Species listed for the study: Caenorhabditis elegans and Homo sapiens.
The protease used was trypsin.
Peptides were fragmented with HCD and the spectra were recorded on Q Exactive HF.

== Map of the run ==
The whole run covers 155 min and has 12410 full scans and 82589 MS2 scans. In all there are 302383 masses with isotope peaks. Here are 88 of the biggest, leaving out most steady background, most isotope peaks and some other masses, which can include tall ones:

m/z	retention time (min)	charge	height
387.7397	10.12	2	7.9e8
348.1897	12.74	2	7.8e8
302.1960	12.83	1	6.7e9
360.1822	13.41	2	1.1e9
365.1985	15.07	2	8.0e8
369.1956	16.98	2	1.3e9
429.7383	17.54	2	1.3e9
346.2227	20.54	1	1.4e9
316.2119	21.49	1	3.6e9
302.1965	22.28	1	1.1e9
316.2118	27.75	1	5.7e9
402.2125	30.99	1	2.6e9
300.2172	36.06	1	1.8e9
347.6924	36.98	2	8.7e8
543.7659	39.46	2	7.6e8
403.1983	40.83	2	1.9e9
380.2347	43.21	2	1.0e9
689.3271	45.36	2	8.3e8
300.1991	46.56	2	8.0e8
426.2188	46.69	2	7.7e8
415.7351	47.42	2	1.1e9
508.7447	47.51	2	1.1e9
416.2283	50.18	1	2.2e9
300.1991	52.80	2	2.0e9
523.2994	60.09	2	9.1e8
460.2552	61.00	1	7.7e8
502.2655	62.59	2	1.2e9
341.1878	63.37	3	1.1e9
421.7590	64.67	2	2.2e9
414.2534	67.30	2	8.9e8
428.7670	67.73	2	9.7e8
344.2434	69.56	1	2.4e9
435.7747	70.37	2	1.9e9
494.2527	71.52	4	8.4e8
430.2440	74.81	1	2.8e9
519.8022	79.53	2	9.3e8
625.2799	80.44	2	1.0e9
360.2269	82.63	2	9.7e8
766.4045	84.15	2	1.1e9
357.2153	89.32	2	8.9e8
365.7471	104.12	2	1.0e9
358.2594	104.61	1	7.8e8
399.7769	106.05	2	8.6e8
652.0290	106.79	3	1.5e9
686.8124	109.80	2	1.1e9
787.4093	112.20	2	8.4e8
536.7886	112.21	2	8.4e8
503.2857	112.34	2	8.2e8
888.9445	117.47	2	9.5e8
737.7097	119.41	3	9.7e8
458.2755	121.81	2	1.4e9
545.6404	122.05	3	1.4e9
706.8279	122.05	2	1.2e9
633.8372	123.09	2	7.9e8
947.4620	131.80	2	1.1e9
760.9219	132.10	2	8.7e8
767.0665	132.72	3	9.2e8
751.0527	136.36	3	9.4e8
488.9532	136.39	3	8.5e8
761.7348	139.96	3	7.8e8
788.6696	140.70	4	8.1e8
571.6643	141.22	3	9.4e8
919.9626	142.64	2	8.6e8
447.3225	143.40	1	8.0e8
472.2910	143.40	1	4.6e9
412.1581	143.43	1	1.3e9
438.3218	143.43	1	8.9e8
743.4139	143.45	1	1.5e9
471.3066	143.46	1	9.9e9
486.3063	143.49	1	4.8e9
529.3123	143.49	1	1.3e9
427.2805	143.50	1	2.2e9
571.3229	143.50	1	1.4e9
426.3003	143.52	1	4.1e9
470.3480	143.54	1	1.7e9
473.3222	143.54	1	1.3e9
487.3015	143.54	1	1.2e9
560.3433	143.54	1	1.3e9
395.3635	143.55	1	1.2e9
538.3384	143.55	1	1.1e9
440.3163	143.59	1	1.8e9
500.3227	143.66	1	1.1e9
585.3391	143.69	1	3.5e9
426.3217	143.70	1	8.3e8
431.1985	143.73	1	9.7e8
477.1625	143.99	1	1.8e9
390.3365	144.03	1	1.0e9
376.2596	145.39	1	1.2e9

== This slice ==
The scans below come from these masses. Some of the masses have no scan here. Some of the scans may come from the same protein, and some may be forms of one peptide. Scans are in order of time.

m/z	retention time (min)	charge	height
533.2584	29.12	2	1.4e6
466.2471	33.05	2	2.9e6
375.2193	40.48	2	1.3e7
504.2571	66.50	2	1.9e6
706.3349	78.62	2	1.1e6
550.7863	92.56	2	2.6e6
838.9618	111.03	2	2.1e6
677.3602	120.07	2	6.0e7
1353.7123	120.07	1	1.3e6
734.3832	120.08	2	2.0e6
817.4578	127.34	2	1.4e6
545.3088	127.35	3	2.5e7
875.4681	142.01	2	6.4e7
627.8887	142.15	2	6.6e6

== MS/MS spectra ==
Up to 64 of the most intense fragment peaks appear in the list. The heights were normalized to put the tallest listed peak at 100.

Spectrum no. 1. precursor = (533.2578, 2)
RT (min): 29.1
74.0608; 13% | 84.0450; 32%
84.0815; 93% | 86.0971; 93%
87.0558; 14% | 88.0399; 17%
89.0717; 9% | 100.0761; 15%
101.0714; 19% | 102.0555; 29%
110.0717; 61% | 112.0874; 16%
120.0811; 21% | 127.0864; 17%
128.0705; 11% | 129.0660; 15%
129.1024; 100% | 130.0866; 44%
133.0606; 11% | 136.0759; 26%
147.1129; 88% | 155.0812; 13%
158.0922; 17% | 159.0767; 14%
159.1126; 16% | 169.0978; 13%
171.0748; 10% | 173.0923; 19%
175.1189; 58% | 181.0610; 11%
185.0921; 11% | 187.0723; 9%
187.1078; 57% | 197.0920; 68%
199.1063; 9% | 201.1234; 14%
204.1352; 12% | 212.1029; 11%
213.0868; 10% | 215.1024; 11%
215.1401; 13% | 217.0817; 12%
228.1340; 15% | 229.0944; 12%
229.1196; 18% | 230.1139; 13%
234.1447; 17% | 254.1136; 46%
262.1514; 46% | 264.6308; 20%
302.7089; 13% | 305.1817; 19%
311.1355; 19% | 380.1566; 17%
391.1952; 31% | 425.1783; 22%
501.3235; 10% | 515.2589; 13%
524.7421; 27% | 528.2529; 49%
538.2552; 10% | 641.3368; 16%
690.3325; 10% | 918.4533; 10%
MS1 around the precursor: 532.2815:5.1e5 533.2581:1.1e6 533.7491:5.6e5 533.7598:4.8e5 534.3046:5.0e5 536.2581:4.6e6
Fragment assignments:
* 175.12 = y1
* 262.15 = y2
* 391.20 = y3
* 528.25 = y4
* 641.34 = y5
* 197.09 = b2
* 254.11 = b3
* 311.14 = b4
* 425.18 = b5
* 158.09 = y1-NH3
* 169.10 = a2
* 524.74 = precursor-NH3++
* 229.09 = int(GGN)
* 84.05 = E-H2O immonium
* 86.10 = L/I immonium
* 87.06 = N immonium
* 102.06 = E immonium
* 110.07 = H immonium
* 112.09 = R-NH3 immonium
Best hit: VN[-17.0265]GGNLHESR [favoured]

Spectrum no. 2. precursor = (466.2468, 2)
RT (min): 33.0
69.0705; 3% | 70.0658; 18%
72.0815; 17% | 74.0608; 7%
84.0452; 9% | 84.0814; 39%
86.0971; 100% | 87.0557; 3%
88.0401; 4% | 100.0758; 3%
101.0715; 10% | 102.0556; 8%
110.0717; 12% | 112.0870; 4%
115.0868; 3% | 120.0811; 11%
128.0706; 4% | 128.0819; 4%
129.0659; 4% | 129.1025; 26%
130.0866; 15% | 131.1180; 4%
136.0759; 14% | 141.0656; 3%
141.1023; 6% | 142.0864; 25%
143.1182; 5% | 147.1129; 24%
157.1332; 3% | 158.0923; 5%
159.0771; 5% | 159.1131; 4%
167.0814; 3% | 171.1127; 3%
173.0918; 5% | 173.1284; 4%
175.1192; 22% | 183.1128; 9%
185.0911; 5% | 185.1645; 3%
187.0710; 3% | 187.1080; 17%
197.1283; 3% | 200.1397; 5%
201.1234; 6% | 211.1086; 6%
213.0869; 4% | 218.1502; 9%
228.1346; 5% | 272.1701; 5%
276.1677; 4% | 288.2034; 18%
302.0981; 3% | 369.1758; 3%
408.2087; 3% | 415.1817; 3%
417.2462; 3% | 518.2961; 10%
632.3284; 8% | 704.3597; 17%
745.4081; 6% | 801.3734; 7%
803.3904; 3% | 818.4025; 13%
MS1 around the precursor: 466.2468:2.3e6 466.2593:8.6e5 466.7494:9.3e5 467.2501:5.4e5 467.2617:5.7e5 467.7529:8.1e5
Fragment assignments:
* 175.12 = y1
* 288.20 = y2
* 417.25 = y3
* 518.30 = y4
* 704.36 = y6
* 818.40 = y7
* 228.13 = b2
* 158.09 = y1-NH3
* 801.37 = y7-NH3
* 211.11 = b2-NH3
* 200.14 = a2
* 74.06 = T immonium
* 84.05 = E-H2O immonium
* 86.10 = L/I immonium
* 87.06 = N immonium
* 102.06 = E immonium
* 112.09 = R-NH3 immonium
Best hit: INGETELR [secure]

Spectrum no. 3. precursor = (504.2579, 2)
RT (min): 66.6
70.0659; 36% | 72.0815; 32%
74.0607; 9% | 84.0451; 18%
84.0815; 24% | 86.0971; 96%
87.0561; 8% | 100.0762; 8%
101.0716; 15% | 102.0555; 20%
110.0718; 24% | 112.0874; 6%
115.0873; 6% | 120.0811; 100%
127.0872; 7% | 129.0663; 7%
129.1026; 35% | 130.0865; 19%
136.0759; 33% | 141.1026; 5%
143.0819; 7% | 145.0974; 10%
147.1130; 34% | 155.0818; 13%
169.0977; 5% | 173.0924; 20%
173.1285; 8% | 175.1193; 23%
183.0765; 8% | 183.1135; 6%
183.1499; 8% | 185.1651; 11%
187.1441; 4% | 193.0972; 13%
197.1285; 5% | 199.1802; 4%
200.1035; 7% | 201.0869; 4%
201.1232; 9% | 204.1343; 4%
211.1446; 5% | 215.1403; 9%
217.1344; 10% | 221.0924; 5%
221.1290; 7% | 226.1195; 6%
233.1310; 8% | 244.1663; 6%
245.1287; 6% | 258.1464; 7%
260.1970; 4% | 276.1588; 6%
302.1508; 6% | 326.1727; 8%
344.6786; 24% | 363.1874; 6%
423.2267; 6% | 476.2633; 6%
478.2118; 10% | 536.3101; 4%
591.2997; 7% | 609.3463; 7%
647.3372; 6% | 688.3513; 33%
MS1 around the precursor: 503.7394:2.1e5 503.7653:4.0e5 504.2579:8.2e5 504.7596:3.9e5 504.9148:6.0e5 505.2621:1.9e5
Fragment assignments:
* 147.11 = y1
* 276.16 = y2
* 363.19 = y3
* 478.21 = y4
* 591.30 = y5
* 688.35 = y6
* 344.68 = y6++
* 173.09 = b2
* 129.10 = y1-H2O
* 130.09 = y1-NH3
* 258.15 = y2-H2O
* 155.08 = b2-H2O
* 302.15 = b3-H2O
* 145.10 = a2
* 183.15 = int(PL-CO)
* 211.14 = int(PL)
* 217.13 = int(FP-CO)
* 245.13 = int(FP)
* 326.17 = int(PLD)
* 70.07 = P immonium
* 74.06 = T immonium
* 84.05 = E-H2O immonium
* 84.08 = K-NH3 immonium
* 86.10 = L/I immonium
* 102.06 = E immonium
* 120.08 = F immonium
Best hit: ATFPLDSEK [secure]

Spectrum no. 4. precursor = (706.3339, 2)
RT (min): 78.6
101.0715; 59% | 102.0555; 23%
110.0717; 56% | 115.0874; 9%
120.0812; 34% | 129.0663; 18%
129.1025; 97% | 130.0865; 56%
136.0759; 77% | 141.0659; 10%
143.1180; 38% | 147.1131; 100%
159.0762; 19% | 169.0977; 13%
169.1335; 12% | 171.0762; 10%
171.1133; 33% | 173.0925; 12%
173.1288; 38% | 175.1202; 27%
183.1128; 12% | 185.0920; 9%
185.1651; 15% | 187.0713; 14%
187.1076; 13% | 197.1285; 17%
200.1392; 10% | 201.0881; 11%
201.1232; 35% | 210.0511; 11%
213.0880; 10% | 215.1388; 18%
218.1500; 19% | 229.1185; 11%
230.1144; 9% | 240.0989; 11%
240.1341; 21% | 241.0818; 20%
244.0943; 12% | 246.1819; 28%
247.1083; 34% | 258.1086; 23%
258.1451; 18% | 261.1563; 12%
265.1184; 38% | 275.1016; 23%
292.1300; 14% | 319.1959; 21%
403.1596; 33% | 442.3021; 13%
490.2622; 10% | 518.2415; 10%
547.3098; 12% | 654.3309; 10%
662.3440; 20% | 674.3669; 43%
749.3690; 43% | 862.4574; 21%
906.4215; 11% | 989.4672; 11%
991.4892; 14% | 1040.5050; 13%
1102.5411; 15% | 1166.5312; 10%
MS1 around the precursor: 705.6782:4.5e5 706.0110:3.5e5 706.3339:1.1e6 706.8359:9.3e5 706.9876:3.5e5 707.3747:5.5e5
Fragment assignments:
* 147.11 = y1
* 218.15 = y2
* 319.20 = y3
* 547.31 = y5
* 662.34 = y6
* 749.37 = y7
* 862.46 = y8
* 991.49 = y9
* 129.10 = y1-H2O
* 130.09 = y1-NH3
* 200.14 = y2-H2O
* 201.12 = y2-NH3
* 1102.54 = y10-NH3
* 275.10 = b2-H2O
* 403.16 = b3-H2O
* 102.06 = a1
* 265.12 = a2
* 101.07 = Q immonium
* 136.08 = Y immonium
Best hit: EYQELSDDLTAK [secure]

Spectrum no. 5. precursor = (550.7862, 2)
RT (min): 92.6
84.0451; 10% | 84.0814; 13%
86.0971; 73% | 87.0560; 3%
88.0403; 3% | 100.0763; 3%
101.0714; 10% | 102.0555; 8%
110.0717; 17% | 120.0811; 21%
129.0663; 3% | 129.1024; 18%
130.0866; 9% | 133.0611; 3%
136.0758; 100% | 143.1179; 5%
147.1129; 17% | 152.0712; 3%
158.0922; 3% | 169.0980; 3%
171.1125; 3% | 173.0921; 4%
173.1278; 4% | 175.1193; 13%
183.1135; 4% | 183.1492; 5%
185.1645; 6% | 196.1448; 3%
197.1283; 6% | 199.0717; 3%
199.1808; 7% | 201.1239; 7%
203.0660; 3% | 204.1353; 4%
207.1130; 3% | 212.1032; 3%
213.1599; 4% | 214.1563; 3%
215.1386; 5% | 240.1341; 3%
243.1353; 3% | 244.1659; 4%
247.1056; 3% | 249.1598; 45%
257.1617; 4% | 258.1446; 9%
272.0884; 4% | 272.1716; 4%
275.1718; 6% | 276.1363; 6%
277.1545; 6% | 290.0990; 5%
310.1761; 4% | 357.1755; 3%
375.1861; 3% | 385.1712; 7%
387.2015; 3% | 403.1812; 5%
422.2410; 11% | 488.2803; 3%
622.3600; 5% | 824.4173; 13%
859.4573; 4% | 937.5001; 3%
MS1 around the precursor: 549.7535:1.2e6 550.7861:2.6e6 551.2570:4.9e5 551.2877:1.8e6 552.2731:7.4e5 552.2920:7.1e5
Fragment assignments:
* 147.11 = y1
* 275.17 = y2
* 422.24 = y3
* 622.36 = y5
* 824.42 = y7
* 937.50 = y8
* 277.15 = b2
* 129.10 = y1-H2O
* 130.09 = y1-NH3
* 257.16 = y2-H2O
* 258.14 = y2-NH3
* 249.16 = a2
* 173.13 = int(LS-CO)
* 183.11 = int(LS-H2O)
* 201.12 = int(LS)
* 203.07 = int(SD)
* 272.09 = int(SDS-H2O)
* 276.14 = int(FQ)
* 290.10 = int(SDS)
* 403.18 = int(LSDS)
* 84.05 = Q-NH3 immonium
* 84.08 = K-NH3 immonium
* 86.10 = L/I immonium
* 88.04 = D immonium
* 101.07 = Q immonium
* 120.08 = F immonium
* 136.08 = Y immonium
Best hit: YLSDSIFQK [secure]

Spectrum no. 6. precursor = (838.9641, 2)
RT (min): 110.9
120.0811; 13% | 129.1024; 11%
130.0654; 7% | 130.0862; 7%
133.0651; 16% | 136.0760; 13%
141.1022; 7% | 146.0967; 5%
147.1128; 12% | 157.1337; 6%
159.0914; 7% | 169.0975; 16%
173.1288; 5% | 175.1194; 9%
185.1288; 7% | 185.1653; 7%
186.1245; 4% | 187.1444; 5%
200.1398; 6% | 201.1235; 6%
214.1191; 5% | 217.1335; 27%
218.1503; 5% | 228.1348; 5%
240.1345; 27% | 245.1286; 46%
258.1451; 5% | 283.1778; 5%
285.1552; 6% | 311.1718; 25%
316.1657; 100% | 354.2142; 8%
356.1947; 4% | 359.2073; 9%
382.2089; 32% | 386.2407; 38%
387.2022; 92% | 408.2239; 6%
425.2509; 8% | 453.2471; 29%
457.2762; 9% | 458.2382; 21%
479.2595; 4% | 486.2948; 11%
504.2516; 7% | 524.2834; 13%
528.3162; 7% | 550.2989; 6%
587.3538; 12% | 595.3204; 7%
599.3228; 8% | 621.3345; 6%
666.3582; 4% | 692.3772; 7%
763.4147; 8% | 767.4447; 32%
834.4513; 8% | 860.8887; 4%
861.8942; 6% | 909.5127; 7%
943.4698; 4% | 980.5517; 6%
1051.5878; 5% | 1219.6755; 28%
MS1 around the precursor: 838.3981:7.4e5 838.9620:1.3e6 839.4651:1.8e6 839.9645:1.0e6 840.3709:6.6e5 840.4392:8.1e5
Fragment assignments:
* 147.11 = y1
* 218.15 = y2
* 386.24 = y4
* 457.28 = y5
* 528.32 = y6
* 767.44 = y9
* 909.51 = y11
* 980.55 = y12
* 1051.59 = y13
* 1219.68 = y15
* 245.13 = b2
* 316.17 = b3
* 387.20 = b4
* 458.24 = b5
* 129.10 = y1-H2O
* 130.09 = y1-NH3
* 200.14 = y2-H2O
* 201.12 = y2-NH3
* 146.10 = a1
* 217.13 = a2
* 359.21 = a4
* 141.10 = int(AP-CO)
* 169.10 = int(AP)
* 214.12 = int(AAA)
* 240.13 = int(AAP)
* 285.16 = int(AAAA)
* 311.17 = int(AAAP)
* 382.21 = int(PAAAA)
* 453.25 = int(PAAAAA)
* 479.26 = int(PAAAAP)
* 120.08 = F immonium
Best hit: [+26.0157]-FAAAAPAAAAAPAAAAPAAK [probable]

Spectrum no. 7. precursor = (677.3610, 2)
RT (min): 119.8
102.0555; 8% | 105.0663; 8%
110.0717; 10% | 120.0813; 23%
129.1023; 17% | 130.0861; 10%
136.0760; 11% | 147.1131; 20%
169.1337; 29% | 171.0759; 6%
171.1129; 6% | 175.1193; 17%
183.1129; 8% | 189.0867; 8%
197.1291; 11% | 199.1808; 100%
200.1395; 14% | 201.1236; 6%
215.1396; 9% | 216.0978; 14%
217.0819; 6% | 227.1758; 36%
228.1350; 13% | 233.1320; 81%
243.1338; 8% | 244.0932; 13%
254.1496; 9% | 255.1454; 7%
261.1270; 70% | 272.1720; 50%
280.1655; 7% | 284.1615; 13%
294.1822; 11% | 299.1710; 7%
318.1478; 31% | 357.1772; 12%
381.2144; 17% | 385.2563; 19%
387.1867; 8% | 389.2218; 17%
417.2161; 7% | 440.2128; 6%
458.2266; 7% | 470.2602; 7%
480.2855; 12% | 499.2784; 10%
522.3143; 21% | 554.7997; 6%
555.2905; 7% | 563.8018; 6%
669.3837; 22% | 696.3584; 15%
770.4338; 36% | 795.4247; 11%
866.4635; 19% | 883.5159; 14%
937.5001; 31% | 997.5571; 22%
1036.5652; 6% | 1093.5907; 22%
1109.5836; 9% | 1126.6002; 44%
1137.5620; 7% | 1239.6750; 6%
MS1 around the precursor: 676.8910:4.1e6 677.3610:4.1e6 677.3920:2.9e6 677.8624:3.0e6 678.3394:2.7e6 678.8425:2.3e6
Fragment assignments:
* 147.11 = y1
* 294.18 = y2
* 381.21 = y3
* 480.29 = y4
* 696.36 = y6
* 795.42 = y7
* 866.46 = y8
* 937.50 = y9
* 1036.57 = y10
* 1093.59 = y11
* 261.13 = b2
* 318.15 = b3
* 417.22 = b4
* 129.10 = y1-H2O
* 130.09 = y1-NH3
* 197.13 = b2-CH4SO
* 254.15 = b3-CH4SO
* 233.13 = a2
* 389.22 = a4
* 228.14 = int(GVA)
* 299.17 = int(GVAA)
* 387.19 = int(AVTD)
* 120.08 = F immonium
Best hit: M[+15.9949]LGVAAVTDVSFK [secure]

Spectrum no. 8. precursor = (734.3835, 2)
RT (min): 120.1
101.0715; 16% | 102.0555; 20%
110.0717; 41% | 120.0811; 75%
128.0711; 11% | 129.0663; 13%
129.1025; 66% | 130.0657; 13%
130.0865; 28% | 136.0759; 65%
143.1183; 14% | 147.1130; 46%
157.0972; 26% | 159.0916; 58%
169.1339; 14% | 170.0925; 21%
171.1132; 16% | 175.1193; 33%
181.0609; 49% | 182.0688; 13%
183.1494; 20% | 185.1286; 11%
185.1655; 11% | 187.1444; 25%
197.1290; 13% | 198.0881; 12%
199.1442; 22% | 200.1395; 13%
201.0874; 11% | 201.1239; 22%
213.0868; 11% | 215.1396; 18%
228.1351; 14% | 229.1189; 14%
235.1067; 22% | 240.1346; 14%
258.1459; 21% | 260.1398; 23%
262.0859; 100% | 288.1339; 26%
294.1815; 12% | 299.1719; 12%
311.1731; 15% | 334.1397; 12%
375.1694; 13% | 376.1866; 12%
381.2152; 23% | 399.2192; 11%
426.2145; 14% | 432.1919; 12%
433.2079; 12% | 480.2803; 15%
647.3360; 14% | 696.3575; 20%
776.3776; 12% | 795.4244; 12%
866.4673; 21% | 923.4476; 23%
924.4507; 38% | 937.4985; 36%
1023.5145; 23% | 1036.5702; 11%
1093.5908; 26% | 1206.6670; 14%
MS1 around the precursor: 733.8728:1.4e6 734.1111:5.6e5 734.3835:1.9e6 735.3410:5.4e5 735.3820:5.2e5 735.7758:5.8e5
Against scan 7, this peptide measures about 114.05 Da heavier. The two peak together, so the shorter may have broken off the longer in the ion source. Shared peaks include scan 7's y3, y4, y6, y7, y8, y9, y10 and y11. Shifted by that mass: scan 7's b2 to 375.17 (b3 here), b3 to 432.19 (b4 here).
Fragment assignments:
* 147.11 = y1
* 294.18 = y2
* 381.22 = y3
* 480.28 = y4
* 696.36 = y6
* 795.42 = y7
* 866.47 = y8
* 937.50 = y9
* 1036.57 = y10
* 1093.59 = y11
* 1206.67 = y12
* 262.09 = b2
* 375.17 = b3
* 432.19 = b4
* 129.10 = y1-H2O
* 130.09 = y1-NH3
* 198.09 = b2-CH4SO
* 311.17 = b3-CH4SO
* 228.14 = int(GVA)
* 299.17 = int(GVAA)
* 120.08 = F immonium
Best hit: NM[+15.9949]LGVAAVTDVSFK [secure]

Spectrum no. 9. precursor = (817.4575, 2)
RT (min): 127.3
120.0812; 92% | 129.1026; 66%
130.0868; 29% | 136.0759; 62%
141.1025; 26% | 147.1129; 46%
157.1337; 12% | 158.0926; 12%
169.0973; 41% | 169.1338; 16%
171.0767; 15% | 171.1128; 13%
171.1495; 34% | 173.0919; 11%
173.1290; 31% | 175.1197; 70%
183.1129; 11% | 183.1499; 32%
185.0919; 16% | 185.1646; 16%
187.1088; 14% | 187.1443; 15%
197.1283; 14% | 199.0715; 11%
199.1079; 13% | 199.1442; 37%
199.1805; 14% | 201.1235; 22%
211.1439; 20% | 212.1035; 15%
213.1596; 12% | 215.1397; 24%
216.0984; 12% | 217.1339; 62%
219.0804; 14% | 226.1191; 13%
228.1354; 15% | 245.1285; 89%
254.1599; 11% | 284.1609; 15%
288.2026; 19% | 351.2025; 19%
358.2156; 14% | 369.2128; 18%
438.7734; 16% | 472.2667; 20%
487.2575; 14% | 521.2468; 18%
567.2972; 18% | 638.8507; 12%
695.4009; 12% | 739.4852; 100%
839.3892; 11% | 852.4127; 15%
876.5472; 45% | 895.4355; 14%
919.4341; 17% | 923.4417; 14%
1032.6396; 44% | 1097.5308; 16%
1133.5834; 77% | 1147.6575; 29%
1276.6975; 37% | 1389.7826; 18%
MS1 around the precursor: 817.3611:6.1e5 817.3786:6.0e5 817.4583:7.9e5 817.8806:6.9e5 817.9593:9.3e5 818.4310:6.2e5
Fragment assignments:
* 175.12 = y1
* 288.20 = y2
* 739.49 = y6
* 876.55 = y7
* 438.77 = y7++
* 1032.64 = y9
* 1147.66 = y10
* 1276.70 = y11
* 638.85 = y11++
* 1389.78 = y12
* 695.40 = y12++
* 245.13 = b2
* 358.22 = b3
* 487.26 = b4
* 895.44 = b8
* 158.09 = y1-NH3
* 217.13 = a2
* 226.12 = int(PQ)
* 120.08 = F immonium
Best hit: PFIEDGVHPQLLIR [secure]

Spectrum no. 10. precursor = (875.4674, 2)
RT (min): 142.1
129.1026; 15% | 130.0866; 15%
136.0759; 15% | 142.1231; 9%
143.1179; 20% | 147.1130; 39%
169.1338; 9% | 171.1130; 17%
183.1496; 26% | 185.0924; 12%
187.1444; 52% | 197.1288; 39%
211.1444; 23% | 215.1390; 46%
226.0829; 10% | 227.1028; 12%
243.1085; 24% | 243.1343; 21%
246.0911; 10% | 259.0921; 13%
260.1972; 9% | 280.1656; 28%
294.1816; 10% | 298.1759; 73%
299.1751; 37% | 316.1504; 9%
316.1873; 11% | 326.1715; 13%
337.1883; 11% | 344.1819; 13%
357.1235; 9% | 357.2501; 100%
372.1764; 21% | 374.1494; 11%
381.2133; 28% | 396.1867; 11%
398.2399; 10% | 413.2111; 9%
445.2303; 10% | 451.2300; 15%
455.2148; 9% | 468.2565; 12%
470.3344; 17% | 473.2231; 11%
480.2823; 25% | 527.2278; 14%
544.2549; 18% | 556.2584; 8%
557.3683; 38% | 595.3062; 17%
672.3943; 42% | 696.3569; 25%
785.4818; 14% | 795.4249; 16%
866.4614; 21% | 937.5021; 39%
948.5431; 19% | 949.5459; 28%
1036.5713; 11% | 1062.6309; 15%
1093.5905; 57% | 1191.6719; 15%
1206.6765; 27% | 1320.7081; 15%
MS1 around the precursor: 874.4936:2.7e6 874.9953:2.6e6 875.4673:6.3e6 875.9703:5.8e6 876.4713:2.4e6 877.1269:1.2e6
Against scan 8, the neutral mass is about 282.17 Da heavier. Shared peaks include scan 8's y4, y6, y7, y8, y9, y10, y11 and y12. Moved by the same mass: scan 8's b2 to 544.25 (b5 here).
Fragment assignments:
* 147.11 = y1
* 294.18 = y2
* 381.21 = y3
* 480.28 = y4
* 595.31 = y5
* 696.36 = y6
* 795.42 = y7
* 866.46 = y8
* 937.50 = y9
* 1036.57 = y10
* 1093.59 = y11
* 1206.68 = y12
* 171.11 = b2
* 299.18 = b3
* 413.21 = b4
* 544.25 = b5
* 129.10 = y1-H2O
* 130.09 = y1-NH3
* 396.19 = b4-NH3
* 527.23 = b5-NH3
* 143.12 = a2
* 316.15 = int(VTD)
* 374.15 = int(QNM)
Best hit: GLQNMLGVAAVTDVSFK [secure]

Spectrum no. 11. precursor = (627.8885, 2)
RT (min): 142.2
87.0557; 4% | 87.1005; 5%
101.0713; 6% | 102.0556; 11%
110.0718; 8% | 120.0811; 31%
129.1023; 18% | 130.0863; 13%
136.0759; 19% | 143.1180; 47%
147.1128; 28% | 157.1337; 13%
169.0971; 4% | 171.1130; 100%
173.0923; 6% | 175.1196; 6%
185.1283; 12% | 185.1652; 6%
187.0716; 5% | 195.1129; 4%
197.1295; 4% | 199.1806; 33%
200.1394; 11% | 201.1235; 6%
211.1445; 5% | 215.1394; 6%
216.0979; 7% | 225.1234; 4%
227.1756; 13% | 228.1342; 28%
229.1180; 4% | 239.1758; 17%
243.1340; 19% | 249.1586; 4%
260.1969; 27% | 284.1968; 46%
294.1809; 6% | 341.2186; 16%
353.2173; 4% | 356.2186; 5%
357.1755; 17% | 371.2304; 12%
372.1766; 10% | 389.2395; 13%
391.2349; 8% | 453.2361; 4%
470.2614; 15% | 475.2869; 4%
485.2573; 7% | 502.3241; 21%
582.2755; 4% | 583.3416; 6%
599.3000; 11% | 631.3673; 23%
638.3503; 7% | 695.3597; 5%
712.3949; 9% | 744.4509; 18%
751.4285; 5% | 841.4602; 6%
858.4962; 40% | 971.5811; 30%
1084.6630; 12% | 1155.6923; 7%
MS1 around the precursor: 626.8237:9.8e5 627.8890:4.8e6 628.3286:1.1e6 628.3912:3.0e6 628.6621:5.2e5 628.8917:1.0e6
Fragment assignments:
* 147.11 = y1
* 260.20 = y2
* 389.24 = y3
* 502.32 = y4
* 631.37 = y5
* 744.45 = y6
* 858.50 = y7
* 971.58 = y8
* 1084.66 = y9
* 1155.69 = y10
* 171.11 = b2
* 284.20 = b3
* 129.10 = y1-H2O
* 130.09 = y1-NH3
* 371.23 = y3-H2O
* 841.46 = y7-NH3
* 143.12 = a2
* 157.13 = int(AL-CO)
* 185.13 = int(AL)
* 199.18 = int(LL-CO)
* 200.14 = int(LN-CO)
* 215.14 = int(IE-CO)
* 225.12 = int(IE-H2O)
* 227.18 = int(LL)
* 228.13 = int(LN)
* 243.13 = int(IE)
* 341.22 = int(LLN)
* 356.22 = int(IEL)
* 357.18 = int(NIE)
* 372.18 = int(ELE)
* 470.26 = int(LNIE)
* 485.26 = int(IELE)
* 87.06 = N immonium
* 102.06 = E immonium
Best hit: VALLNIELELK [secure]

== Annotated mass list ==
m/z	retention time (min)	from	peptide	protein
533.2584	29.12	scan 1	VN[-17.0265]GGNLHESR (uncertain)	cct-7, if the peptide is right
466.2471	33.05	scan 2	INGETELR	cct-7
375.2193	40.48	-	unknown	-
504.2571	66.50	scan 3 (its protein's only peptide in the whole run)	ATFPLDSEK	ntl-3 (rests on one peptide)
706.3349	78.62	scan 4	EYQELSDDLTAK	emb-5
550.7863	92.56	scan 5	YLSDSIFQK	emb-5
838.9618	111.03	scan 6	[+26.0157]-FAAAAPAAAAAPAAAAPAAK	rplp-0
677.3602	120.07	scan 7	M[+15.9949]LGVAAVTDVSFK	rplp-0
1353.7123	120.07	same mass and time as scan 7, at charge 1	M[+15.9949]LGVAAVTDVSFK	rplp-0
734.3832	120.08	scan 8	NM[+15.9949]LGVAAVTDVSFK	rplp-0
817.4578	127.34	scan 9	PFIEDGVHPQLLIR	cct-7
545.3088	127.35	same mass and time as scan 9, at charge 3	PFIEDGVHPQLLIR	cct-7
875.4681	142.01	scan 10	GLQNMLGVAAVTDVSFK	rplp-0
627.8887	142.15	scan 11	VALLNIELELK	cct-7

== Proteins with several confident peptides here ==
- Scans 2, 9 and 11: 3 peptides of T-complex protein 1 subunit eta (cct-7, Q9TZS5). These scans cover residues 110-123, 143-150 and 235-245 of its 535 residues. Scan 1 may belong here too.
- Scans 4 and 5: 2 peptides of Suppressor of Ty 6 homolog (emb-5, P34703). These scans cover residues 416-427 and 657-665 of its 1521 residues.
- Scans 6, 7, 8 and 10: 4 peptides of Large ribosomal subunit protein uL10 (rplp-0, Q93572). These scans cover residues 244-260 and 275-294 of its 312 residues.